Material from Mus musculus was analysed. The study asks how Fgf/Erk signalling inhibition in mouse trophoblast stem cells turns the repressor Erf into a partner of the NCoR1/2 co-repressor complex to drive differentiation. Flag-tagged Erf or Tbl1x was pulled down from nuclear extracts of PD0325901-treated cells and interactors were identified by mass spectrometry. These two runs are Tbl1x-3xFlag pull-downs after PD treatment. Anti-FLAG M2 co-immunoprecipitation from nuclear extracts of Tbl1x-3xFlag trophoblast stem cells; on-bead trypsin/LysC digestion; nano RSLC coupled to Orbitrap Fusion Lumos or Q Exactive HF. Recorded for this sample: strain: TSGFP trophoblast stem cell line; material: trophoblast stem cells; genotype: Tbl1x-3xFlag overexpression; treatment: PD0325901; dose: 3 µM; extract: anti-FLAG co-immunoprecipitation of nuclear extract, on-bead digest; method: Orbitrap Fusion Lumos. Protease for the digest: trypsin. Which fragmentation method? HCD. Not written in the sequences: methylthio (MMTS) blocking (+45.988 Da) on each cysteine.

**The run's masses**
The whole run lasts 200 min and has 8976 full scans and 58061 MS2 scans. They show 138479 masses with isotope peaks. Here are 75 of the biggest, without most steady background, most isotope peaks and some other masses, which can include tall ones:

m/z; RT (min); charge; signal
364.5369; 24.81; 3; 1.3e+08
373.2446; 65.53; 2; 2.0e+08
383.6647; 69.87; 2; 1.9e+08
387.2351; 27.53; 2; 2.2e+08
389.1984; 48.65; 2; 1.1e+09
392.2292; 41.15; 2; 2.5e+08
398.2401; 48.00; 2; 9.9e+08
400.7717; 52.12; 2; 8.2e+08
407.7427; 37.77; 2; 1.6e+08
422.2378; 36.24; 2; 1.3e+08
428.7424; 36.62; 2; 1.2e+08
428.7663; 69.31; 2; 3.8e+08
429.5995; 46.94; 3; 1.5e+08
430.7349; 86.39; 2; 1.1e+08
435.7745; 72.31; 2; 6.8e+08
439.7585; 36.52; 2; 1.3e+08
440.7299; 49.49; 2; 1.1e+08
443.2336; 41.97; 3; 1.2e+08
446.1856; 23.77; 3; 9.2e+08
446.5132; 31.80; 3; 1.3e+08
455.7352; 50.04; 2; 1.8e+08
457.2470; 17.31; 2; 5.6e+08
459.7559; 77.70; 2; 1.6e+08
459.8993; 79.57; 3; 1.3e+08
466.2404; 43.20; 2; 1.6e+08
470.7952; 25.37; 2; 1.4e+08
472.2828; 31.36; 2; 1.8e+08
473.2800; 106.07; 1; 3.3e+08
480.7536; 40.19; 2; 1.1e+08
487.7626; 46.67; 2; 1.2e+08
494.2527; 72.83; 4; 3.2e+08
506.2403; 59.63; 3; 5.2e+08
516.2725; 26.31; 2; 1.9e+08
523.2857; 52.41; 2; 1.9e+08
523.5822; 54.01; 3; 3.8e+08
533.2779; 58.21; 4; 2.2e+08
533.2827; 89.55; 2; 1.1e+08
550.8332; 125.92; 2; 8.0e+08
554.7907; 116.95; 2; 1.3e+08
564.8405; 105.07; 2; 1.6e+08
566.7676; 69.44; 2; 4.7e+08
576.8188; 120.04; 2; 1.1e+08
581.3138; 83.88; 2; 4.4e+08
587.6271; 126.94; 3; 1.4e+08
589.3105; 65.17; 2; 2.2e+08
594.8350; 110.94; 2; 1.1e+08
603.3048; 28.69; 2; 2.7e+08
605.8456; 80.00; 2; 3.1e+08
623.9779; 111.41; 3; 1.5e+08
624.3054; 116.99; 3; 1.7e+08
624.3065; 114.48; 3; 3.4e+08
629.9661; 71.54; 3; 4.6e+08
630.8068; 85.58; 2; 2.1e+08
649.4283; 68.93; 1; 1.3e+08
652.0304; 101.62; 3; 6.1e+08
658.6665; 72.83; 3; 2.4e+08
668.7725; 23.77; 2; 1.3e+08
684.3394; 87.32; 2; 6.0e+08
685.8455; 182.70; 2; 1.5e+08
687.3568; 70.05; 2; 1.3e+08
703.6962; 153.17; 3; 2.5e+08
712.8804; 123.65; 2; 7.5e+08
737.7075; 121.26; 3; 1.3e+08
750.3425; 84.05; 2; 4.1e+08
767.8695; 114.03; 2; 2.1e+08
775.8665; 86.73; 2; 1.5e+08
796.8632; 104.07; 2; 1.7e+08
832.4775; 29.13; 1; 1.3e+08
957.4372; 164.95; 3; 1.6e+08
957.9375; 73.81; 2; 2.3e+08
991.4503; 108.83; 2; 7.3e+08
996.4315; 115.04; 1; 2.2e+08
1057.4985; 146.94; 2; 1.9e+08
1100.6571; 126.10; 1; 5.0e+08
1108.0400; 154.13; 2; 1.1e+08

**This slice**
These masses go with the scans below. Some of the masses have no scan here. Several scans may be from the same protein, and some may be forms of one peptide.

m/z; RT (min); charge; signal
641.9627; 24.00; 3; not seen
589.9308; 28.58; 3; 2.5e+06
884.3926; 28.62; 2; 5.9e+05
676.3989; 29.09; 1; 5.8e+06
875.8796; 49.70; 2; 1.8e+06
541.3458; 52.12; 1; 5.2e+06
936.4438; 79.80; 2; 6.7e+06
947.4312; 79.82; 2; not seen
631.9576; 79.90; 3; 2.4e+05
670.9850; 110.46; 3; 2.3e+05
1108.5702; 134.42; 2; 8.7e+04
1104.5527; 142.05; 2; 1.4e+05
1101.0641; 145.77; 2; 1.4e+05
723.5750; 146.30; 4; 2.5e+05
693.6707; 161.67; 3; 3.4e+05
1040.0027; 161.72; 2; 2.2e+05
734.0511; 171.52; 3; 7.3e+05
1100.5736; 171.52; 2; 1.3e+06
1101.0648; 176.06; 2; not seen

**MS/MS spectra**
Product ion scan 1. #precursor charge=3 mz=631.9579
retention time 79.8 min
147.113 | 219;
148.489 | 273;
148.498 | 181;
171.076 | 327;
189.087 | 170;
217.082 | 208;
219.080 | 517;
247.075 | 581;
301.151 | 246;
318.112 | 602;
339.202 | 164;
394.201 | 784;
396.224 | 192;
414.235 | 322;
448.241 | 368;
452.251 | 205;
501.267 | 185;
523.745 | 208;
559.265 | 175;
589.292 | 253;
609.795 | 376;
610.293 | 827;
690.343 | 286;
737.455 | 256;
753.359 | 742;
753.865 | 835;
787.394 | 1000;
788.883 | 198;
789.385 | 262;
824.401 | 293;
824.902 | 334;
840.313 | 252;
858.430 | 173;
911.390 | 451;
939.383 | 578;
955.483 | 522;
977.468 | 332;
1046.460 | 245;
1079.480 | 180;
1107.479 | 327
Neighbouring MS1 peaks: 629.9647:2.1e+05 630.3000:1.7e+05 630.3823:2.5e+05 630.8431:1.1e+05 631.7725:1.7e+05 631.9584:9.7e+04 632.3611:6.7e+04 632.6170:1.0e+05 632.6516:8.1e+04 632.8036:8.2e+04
Explained peaks: no assignments
Shortlist: no reliable match

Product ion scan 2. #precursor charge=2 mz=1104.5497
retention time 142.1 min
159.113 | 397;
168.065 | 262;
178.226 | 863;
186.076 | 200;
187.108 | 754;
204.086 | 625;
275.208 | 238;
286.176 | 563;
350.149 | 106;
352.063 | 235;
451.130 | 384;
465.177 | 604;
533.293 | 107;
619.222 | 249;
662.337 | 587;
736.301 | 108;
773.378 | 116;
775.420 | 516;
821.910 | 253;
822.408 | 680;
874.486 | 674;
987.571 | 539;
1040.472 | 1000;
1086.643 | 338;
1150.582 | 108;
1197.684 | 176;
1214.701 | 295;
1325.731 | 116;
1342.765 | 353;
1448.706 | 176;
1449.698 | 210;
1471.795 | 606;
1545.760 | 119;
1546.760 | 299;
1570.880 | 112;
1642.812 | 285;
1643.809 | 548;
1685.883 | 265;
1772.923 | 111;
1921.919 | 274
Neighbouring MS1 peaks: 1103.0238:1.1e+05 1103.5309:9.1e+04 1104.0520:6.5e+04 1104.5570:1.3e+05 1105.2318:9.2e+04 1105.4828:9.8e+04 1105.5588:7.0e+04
Explained peaks: b_2 = 187.108, y_7 = 874.486, y_12 = 1471.795, y_5 = 662.337, b_3 = 286.176, y_8 = 987.571, y_6 = 775.420, a_2 = 159.113, internal VCSD = 451.130, y_11 = 1342.765, y_9 = 1086.643, b_14 M+1 = 1546.760, y_10 = 1214.701, y_16 = 1921.919, y_14 = 1685.883, b_6-H2O = 619.222, y_2 = 275.208, internal CSD = 352.063, y_10-NH3 = 1197.684, b_14 = 1545.760, y_11-NH3 = 1325.731, y_13 = 1570.880, y_15 = 1772.923, b_7 = 736.301, y_4 = 533.293
Shortlist:
1. SVVCSDVEQQVIVIEEEKK isolated at M+1 (prob. 99%)
From: Probable ATP-dependent RNA helicase DDX46 (Ddx46, Q569Z5)

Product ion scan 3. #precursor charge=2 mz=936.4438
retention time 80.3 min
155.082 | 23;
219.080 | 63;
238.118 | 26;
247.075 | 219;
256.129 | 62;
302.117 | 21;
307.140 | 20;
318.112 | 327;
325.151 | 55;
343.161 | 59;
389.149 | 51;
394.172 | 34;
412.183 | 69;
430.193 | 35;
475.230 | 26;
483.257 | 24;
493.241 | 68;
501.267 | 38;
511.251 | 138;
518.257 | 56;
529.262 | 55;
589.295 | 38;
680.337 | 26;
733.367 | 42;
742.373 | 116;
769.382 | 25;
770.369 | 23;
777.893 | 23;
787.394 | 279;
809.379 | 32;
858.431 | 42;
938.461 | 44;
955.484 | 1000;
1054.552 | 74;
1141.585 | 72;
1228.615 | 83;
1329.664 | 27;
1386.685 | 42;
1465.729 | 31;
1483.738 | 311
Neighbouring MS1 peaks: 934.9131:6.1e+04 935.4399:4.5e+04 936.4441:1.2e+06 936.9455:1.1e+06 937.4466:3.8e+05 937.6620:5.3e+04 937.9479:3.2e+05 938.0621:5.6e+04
Explained peaks: y_10 = 955.484, b_3 = 318.112, y_16 = 1483.738, y_8 = 787.394, b_2 = 247.075, y_16(2+) = 742.373, y_13 = 1228.615, y_11 = 1054.552, y_12 = 1141.585, a_2 = 219.080, internal PGT = 256.129, internal PGTS = 343.161, y_5 = 518.257, internal PGTSSV = 529.262, b_4 = 389.149, y_10-NH3 = 938.461, y_15 = 1386.685, y_9 = 858.431, y_16-H2O(2+) = 733.367, y_6 = 589.295, internal PGTSS = 430.193, y_16-H2O = 1465.729, y_14 = 1329.664, internal PGT-H2O = 238.118, y_8-H2O = 769.382, y_8-NH3 = 770.369, y_17(2+) = 777.893, internal PG = 155.082
Shortlist:
1. DMAAPGTSSVPAPTAGNAEK (prob. 99%)
From: Probable ATP-dependent RNA helicase DDX46 (Ddx46, Q569Z5)

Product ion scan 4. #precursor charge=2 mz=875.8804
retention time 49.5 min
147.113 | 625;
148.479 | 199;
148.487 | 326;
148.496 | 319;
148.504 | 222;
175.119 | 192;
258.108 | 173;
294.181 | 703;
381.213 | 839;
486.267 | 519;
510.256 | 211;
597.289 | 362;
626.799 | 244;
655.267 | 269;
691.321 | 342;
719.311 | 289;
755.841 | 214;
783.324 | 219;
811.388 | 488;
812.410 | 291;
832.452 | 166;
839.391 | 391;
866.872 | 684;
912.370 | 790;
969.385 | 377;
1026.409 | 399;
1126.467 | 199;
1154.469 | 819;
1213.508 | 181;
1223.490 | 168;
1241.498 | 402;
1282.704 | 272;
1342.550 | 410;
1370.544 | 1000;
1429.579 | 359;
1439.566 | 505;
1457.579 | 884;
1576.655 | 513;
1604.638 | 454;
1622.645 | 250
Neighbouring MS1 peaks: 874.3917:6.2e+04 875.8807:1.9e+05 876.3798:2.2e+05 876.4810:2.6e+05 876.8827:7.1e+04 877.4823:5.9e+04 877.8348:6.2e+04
Explained peaks: b_12 = 1370.544, b_13 = 1457.579, y_3 = 381.213, b_10 = 1154.469, b_7 = 912.370, y_2 = 294.181, p-H2O(2+) = 866.872, y_1 = 147.113, a_14 = 1576.655, b_13-H2O = 1439.566, b_14 = 1604.638, a_12 = 1342.550, b_11 = 1241.498, b_9 = 1026.409, y_8 = 839.391, b_8 = 969.385, y_5 = 597.289, a_13 = 1429.579, y_12(2+) = 691.321, b_5 = 655.267, y_11(2+) = 626.799, b_6 = 783.324, y_13(2+) = 755.841, y_4 = 510.256, a_10 = 1126.467, a_11 = 1213.508, internal QE = 258.108, b_11-H2O = 1223.490
Shortlist:
1. [Gln->pyro-Glu]-QEEERQEGGQSESFK (prob. 99%)
From: Probable ATP-dependent RNA helicase DDX46 (Ddx46, Q569Z5)

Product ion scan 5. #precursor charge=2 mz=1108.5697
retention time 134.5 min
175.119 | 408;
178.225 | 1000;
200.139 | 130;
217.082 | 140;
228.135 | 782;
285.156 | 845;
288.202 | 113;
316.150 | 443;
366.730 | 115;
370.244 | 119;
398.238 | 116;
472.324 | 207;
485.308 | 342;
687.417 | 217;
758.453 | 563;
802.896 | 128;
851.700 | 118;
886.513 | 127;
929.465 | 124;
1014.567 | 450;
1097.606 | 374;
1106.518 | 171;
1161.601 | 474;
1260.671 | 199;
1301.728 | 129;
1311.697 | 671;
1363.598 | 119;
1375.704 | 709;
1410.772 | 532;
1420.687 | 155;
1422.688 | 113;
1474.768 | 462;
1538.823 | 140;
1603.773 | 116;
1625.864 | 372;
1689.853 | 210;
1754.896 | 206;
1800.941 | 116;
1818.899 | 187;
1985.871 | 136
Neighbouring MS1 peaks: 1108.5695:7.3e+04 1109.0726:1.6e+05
Explained peaks: b_3 = 285.156, b_2 = 228.135, y_12 = 1375.704, y_12-CH4SO = 1311.697, y_7 = 758.453, y_13-CH4SO = 1410.772, y_10 = 1161.601, y_13 = 1474.768, y_9 = 1014.567, y_1 = 175.119, y_10-CH4SO = 1097.606, y_15-CH4SO = 1625.864, y_6 = 687.417, y_15 = 1689.853, y_4 = 472.324, y_16-CH4SO = 1754.896, y_11 = 1260.671, y_16 = 1818.899, internal ES = 217.082, y_14-CH4SO = 1538.823, a_2 = 200.139, y_8 = 886.513, a_4 = 370.244, b_4 = 398.238, y_2 = 288.202
Shortlist:
1. NLGIESQVDVM[Oxidation]QQATNAILR (prob. 99%)
From: Probable ATP-dependent RNA helicase DDX46 (Ddx46, Q569Z5)

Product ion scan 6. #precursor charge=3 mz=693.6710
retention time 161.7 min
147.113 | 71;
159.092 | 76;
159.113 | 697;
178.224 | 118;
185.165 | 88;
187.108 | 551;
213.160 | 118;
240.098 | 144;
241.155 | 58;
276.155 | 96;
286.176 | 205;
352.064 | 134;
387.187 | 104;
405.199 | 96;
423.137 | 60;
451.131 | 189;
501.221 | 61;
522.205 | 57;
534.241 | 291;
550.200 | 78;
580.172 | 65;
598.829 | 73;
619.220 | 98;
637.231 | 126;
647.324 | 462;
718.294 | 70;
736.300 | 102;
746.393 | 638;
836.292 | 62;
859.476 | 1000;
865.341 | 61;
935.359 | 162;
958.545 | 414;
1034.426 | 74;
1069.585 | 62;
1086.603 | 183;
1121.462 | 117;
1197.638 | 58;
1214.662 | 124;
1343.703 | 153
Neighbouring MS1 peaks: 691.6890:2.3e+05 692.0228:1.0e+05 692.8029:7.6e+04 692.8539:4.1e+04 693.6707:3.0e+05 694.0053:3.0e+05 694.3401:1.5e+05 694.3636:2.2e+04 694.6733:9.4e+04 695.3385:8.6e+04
Explained peaks: y_7 = 859.476, a_2 = 159.113, y_6 = 746.393, b_2 = 187.108, y_5 = 647.324, y_8 = 958.545, y_4 = 534.241, b_3 = 286.176, internal VCSD = 451.131, y_9 = 1086.603, y_11 = 1343.703, internal CSD = 352.064, b_6 = 637.231, y_10 = 1214.662, internal VI = 213.160, b_10 = 1121.462, y_3-H2O = 387.187, b_7 = 736.300, b_6-H2O = 619.220, y_2 = 276.155, y_3 = 405.199, internal VI-CO = 185.165, y_10-H2O(2+) = 598.829, y_1 = 147.113, b_7-H2O = 718.294, y_9-NH3 = 1069.585, b_8 = 865.341, internal IEEE = 501.221, y_10-NH3 = 1197.638, b_5 = 522.205
Shortlist:
1. SVVCSDVEQQVIVIEEEK (prob. 99%)
From: Probable ATP-dependent RNA helicase DDX46 (Ddx46, Q569Z5)

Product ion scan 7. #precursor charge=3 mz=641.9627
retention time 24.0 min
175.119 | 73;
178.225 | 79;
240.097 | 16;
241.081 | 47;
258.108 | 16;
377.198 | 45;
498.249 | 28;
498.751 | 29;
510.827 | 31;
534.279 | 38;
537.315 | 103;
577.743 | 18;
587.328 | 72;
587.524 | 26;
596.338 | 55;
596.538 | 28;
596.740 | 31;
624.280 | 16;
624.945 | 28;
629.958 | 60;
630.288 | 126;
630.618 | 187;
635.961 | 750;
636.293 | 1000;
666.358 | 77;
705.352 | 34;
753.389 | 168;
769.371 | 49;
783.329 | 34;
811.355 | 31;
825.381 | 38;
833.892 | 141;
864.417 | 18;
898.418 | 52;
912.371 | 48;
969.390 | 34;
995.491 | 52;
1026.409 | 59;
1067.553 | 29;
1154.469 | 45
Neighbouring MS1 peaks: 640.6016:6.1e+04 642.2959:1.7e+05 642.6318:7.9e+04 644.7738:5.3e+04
Explained peaks: p-NH3(3+) = 636.293, p-H2O(3+) = 635.961, y_6 = 753.389, y_14(2+) = 833.892, y_4 = 537.315, y_5 = 666.358, y_1 = 175.119, b_9-NH3 = 1026.409, y_15(2+) = 898.418, y_9 = 995.491, y_13(2+) = 769.371, b_7-NH3 = 912.371, b_2-NH3 = 241.081, b_10-NH3 = 1154.469, y_6(2+) = 377.198, y_14-NH3(2+) = 825.381, b_8-NH3 = 969.390, b_6-NH3 = 783.329, y_9(2+) M+1 = 498.751, y_9(2+) = 498.249, y_7-NH3 = 864.417, b_10-NH3(2+) = 577.743, b_2 = 258.108, b_2-H2O = 240.097
Shortlist:
1. QEEERQEGGQSESFKR (prob. 99%)
From: Probable ATP-dependent RNA helicase DDX46 (Ddx46, Q569Z5)

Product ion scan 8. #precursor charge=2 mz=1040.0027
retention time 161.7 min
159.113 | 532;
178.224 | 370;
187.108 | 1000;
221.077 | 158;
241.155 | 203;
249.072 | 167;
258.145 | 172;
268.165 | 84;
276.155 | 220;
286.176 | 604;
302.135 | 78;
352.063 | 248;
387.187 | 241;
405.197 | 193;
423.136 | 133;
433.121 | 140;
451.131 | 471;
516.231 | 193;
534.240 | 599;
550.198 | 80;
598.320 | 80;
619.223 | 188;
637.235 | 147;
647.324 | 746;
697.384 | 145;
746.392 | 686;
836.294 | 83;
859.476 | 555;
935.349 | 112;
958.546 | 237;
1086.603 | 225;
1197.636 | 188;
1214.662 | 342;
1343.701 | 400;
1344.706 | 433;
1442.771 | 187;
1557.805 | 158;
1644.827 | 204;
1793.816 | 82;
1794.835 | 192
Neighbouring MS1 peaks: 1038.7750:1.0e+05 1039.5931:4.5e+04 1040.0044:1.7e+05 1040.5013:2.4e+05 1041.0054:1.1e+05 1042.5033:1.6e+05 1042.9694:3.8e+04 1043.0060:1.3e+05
Same neutral mass as scan 6, at another charge and at about the same time. Shared peaks include scan 6's y_4, y_5, y_6, y_7, y_8, y_9, y_10 and y_11.
Explained peaks: b_2 = 187.108, y_5 = 647.324, y_6 = 746.392, b_3 = 286.176, y_4 = 534.240, y_7 = 859.476, a_2 = 159.113, internal VCSD = 451.131, y_11 M+1 = 1344.706, y_11 = 1343.701, y_10 = 1214.662, internal CSD = 352.063, y_3-H2O = 387.187, y_8 = 958.546, y_9 = 1086.603, y_2 = 276.155, y_14 = 1644.827, y_4-H2O = 516.231, y_3 = 405.197, b_6-H2O = 619.223, y_10-NH3 = 1197.636, y_12 = 1442.771, y_2-H2O = 258.145, internal VC = 249.072, internal VC-CO = 221.077, y_13 = 1557.805, b_6 = 637.235, b_3-H2O = 268.165, y_15 = 1793.816, internal SDV = 302.135
Shortlist:
1. SVVCSDVEQQVIVIEEEK (prob. 99%)
From: Probable ATP-dependent RNA helicase DDX46 (Ddx46, Q569Z5)

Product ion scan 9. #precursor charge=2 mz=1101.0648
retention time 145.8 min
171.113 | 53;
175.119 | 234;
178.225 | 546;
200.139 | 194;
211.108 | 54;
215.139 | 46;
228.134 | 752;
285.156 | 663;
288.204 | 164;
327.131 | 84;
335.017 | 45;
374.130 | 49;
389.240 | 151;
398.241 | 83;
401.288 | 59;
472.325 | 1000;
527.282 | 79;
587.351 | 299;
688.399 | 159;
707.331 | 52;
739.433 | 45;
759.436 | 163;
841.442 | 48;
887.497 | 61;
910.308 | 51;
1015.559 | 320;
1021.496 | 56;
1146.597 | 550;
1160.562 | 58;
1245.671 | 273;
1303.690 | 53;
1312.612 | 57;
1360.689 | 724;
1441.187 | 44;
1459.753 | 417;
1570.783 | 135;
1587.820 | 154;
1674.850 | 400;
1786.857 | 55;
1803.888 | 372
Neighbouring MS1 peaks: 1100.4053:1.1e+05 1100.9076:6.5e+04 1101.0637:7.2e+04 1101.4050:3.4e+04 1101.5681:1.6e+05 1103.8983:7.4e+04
Relative to scan 5, the neutral mass is about 15.01 Da lighter. Recurring here: that scan's b_2, b_3, b_4, y_1, y_2 and y_4. Moved by the same mass: scan 5's y_10 to 1146.597, y_11 to 1245.671, y_12 to 1360.689, y_13 to 1459.753, y_15 to 1674.850.
Explained peaks: y_4 = 472.325, b_2 = 228.134, y_12 = 1360.689, b_3 = 285.156, y_10 = 1146.597, y_13 = 1459.753, y_15 = 1674.850, y_16 = 1803.888, y_9 = 1015.559, y_5 = 587.351, y_11 = 1245.671, y_1 = 175.119, a_2 = 200.139, y_2 = 288.204, y_7 = 759.436, y_6 = 688.399, y_14 = 1587.820, y_14-NH3 = 1570.783, b_4 = 398.241, b_5 = 527.282, y_8 = 887.497, y_3 = 401.288, y_16-NH3 = 1786.857, b_2-NH3 = 211.108, internal LG = 171.113, b_8 = 841.442
Shortlist:
1. NLGIESQVDVMQQATN[Deamidated]AILR (prob. 99%)
From: Probable ATP-dependent RNA helicase DDX46 (Ddx46, Q569Z5)

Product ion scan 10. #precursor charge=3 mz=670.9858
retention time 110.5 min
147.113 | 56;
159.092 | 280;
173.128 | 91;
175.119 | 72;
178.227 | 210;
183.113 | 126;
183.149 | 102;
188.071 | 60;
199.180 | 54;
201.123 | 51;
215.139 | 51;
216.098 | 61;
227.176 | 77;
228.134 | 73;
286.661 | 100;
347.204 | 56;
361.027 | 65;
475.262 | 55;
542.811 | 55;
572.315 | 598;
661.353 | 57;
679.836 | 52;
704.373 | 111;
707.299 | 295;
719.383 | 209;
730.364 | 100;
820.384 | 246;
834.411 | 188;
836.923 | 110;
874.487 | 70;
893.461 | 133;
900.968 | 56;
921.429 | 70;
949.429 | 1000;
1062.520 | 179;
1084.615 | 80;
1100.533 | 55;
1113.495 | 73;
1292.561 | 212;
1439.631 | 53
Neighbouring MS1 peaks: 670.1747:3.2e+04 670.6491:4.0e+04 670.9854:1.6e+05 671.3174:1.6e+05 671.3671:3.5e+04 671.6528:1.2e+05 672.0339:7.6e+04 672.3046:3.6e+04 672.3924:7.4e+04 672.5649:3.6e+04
Explained peaks: b_7 = 949.429, y_5 = 572.315, b_5 = 707.299, b_6 = 820.384, b_10 = 1292.561, y_6 = 719.383, y_7 = 834.411, y_5(2+) = 286.661, y_1 = 175.119, a_7 = 921.429, y_3 = 347.204, y_4 = 475.262, b_11 = 1439.631
Shortlist:
1. RYEEELEIN[Deamidated]DFPQTAR (prob. 95%)
From: Probable ATP-dependent RNA helicase DDX46 (Ddx46, Q569Z5)

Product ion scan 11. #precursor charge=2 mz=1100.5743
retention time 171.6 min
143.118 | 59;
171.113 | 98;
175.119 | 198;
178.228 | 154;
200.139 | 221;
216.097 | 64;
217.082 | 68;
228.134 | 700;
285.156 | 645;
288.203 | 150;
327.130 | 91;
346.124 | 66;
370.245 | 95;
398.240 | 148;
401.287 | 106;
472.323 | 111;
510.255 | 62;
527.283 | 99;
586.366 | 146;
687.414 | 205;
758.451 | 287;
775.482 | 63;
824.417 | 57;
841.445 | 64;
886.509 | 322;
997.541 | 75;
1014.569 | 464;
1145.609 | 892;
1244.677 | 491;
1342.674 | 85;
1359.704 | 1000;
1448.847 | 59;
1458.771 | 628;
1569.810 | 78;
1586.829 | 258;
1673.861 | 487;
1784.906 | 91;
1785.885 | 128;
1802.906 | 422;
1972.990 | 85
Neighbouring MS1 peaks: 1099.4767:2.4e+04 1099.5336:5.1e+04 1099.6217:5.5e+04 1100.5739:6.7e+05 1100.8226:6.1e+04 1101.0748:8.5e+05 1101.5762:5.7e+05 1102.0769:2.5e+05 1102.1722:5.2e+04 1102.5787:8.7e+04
Against scan 9, the neutral mass is about 0.98 Da lighter. The peaks in common include scan 9's b_3, b_4, b_5, b_8, y_1, y_2, y_3 and y_4. Shifted by that mass: that scan's y_5 to 586.366, y_6 to 687.414, y_7 to 758.451, y_8 to 886.509, y_9 to 1014.569.
Explained peaks: y_12 = 1359.704, y_10 = 1145.609, b_2 = 228.134, b_3 = 285.156, y_13 = 1458.771, y_11 = 1244.677, y_15 = 1673.861, y_9 = 1014.569, y_16 = 1802.906, y_8 = 886.509, y_7 = 758.451, y_14 = 1586.829, a_2 = 200.139, y_6 = 687.414, y_1 = 175.119, y_2 = 288.203, b_4 = 398.240, y_5 = 586.366, y_16-NH3 = 1785.885, y_4 = 472.323, y_3 = 401.287, b_5 = 527.283, internal LG = 171.113, a_4 = 370.245, y_16-H2O = 1784.906, y_12-NH3 = 1342.674, y_14-NH3 = 1569.810, y_9-NH3 = 997.541, internal ES = 217.082, internal SQ = 216.097, b_8 = 841.445, b_5-NH3 = 510.255, internal LG-CO = 143.118, b_8-NH3 = 824.417
Shortlist:
1. NLGIESQVDVMQQATNAILR (prob. 99%)
From: Probable ATP-dependent RNA helicase DDX46 (Ddx46, Q569Z5)

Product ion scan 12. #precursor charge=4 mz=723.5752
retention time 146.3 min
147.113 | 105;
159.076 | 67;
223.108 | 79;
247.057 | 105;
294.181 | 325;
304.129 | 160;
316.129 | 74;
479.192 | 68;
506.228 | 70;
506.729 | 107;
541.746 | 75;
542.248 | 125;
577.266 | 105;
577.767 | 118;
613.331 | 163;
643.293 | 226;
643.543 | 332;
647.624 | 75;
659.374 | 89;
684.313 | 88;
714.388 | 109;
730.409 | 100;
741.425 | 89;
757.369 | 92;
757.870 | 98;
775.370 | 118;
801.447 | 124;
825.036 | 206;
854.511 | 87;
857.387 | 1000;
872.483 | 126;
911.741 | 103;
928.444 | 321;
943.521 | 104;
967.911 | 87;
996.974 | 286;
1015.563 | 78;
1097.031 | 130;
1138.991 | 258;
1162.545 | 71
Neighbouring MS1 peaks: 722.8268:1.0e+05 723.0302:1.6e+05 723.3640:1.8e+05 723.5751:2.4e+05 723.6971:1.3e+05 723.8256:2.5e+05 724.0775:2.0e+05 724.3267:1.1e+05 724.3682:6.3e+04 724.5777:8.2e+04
Explained peaks: y_22(3+) = 857.387, y_22(4+) M+1 = 643.543, y_2 = 294.181, y_16(2+) = 928.444, y_17(2+) = 996.974, y_22(4+) = 643.293, y_21(3+) = 825.036, b_3-H2O = 304.129, y_19(2+) = 1097.031, y_20(3+) = 775.370, y_1 = 147.113, internal PC = 247.057, y_23(3+) = 911.741, y_12(2+) M+1 = 757.870, y_12(2+) = 757.369, y_20(2+) = 1162.545, y_4-NH3 = 506.228, b_2 = 159.076
Shortlist:
1. ASYPCMSLHGGIDQYDRDSIINDFK (prob. 90%)
From: Probable ATP-dependent RNA helicase DDX46 (Ddx46, Q569Z5)

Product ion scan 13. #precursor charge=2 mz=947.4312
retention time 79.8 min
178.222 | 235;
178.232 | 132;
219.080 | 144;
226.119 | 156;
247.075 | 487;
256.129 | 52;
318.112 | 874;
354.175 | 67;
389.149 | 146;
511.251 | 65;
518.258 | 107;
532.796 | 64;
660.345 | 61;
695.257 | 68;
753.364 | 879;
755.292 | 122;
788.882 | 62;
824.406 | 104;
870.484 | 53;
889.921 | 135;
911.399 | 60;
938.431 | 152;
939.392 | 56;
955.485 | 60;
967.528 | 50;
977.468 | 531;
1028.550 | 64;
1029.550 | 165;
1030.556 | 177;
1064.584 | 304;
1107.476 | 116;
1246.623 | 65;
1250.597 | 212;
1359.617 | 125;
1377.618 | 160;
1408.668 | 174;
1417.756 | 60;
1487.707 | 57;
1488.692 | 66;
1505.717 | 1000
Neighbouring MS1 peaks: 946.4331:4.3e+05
Explained peaks: no assignments
Shortlist: no peptide assigned

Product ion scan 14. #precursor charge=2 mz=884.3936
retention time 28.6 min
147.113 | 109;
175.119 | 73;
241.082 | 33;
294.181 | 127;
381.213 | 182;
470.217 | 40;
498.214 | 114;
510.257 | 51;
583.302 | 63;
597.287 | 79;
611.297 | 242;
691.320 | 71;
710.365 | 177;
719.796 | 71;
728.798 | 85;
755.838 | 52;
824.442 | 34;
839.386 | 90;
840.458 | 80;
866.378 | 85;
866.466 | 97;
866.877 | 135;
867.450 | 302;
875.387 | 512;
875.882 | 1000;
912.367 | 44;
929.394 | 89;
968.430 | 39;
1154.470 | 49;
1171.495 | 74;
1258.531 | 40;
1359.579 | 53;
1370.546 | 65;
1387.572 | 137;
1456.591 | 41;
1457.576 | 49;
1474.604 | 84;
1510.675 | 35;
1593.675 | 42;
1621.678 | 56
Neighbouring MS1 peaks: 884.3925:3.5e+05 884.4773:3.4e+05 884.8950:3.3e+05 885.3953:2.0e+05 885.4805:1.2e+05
Relative to scan 4, the neutral mass is about 17.03 Da heavier. Recurring here: that scan's y_1, y_2, y_3, y_4, y_5, y_8, y_12(2+) and y_13(2+). Moved by the same mass: scan 4's b_7 to 929.394, b_10 to 1171.495, b_11 to 1258.531, b_12 to 1387.572, b_13 to 1474.604.
Explained peaks: p-NH3(2+) = 875.882, p-H2O(2+) = 875.387, y_3 = 381.213, b_12 = 1387.572, y_2 = 294.181, y_1 = 147.113, y_8 = 839.386, b_7 = 929.394, b_13-H2O(2+) = 728.798, b_13 = 1474.604, y_5 = 597.287, b_10 = 1171.495, y_12(2+) = 691.320, b_12-NH3 = 1370.546, b_14 = 1621.678, a_12 = 1359.579, y_13(2+) = 755.838, y_4 = 510.257, b_13-NH3 = 1457.576, b_10-NH3 = 1154.470, b_7-NH3 = 912.367, a_14 = 1593.675, b_13-H2O = 1456.591, b_11 = 1258.531, y_9 = 968.430, y_13 = 1510.675, b_2-NH3 = 241.082
Shortlist:
1. QEEERQEGGQSESFK (prob. 99%)
From: Probable ATP-dependent RNA helicase DDX46 (Ddx46, Q569Z5)

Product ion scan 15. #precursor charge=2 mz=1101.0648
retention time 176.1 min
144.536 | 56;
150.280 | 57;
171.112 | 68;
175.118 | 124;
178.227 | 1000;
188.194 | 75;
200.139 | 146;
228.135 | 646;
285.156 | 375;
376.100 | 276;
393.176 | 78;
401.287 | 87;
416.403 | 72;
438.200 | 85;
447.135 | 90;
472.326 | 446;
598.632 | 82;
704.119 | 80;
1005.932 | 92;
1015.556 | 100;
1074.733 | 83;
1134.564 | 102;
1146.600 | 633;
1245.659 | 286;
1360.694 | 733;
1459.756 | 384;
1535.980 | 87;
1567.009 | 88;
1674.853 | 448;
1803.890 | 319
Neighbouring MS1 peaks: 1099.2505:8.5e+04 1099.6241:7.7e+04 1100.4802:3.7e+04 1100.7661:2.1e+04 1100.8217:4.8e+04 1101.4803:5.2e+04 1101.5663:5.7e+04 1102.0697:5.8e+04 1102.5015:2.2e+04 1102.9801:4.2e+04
The same precursor as scan 9, but 30 min later. Recurring here: that scan's y_4, y_9, y_10, y_11, y_12, y_13, y_15 and y_16.
Explained peaks: y_12 = 1360.694, b_2 = 228.135, y_10 = 1146.600, y_15 = 1674.853, y_4 = 472.326, y_13 = 1459.756, b_3 = 285.156, y_16 = 1803.890, y_11 = 1245.659, a_2 = 200.139, y_1 = 175.118, y_9 = 1015.556, y_3 = 401.287, internal LG = 171.112
Shortlist:
1. NLGIESQVDVMQQATN[Deamidated]AILR (prob. 90%)
2. NLGIESQVDVMQ[Deamidated]QATNAILR (prob. 5%)
The site of the modification is ambiguous.
From: Probable ATP-dependent RNA helicase DDX46 (Ddx46, Q569Z5)

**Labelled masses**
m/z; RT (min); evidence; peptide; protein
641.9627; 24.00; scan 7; QEEERQEGGQSESFKR; Ddx46
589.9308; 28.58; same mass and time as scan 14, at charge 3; QEEERQEGGQSESFK; Ddx46
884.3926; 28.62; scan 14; QEEERQEGGQSESFK; Ddx46
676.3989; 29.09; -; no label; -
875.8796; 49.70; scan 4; [Gln->pyro-Glu]-QEEERQEGGQSESFK; Ddx46
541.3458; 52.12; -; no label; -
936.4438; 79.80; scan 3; DMAAPGTSSVPAPTAGNAEK; Ddx46
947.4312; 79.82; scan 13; no label; -
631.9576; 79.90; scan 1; no label; -
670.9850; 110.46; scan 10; RYEEELEIN[Deamidated]DFPQTAR; Ddx46
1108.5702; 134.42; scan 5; NLGIESQVDVM[Oxidation]QQATNAILR; Ddx46
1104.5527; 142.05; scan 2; SVVCSDVEQQVIVIEEEKK isolated at M+1; Ddx46
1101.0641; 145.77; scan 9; NLGIESQVDVMQQATN[Deamidated]AILR; Ddx46
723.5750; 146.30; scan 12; ASYPCMSLHGGIDQYDRDSIINDFK; Ddx46
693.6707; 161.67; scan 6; SVVCSDVEQQVIVIEEEK; Ddx46
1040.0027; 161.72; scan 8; SVVCSDVEQQVIVIEEEK; Ddx46
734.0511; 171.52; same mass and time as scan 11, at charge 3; NLGIESQVDVMQQATNAILR; Ddx46
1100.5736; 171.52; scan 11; NLGIESQVDVMQQATNAILR; Ddx46
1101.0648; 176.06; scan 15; NLGIESQVDVMQQATN[Deamidated]AILR (site uncertain); Ddx46

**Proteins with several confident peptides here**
- Scans 2, 3, 4, 5, 6, 7, 8, 9, 10, 11, 12, 14 and 15: 8 peptides of Probable ATP-dependent RNA helicase DDX46 (Ddx46, Q569Z5). These scans cover residues 587-605, 642-666, 829-848, 864-883 and 917-947 of its 1032 residues.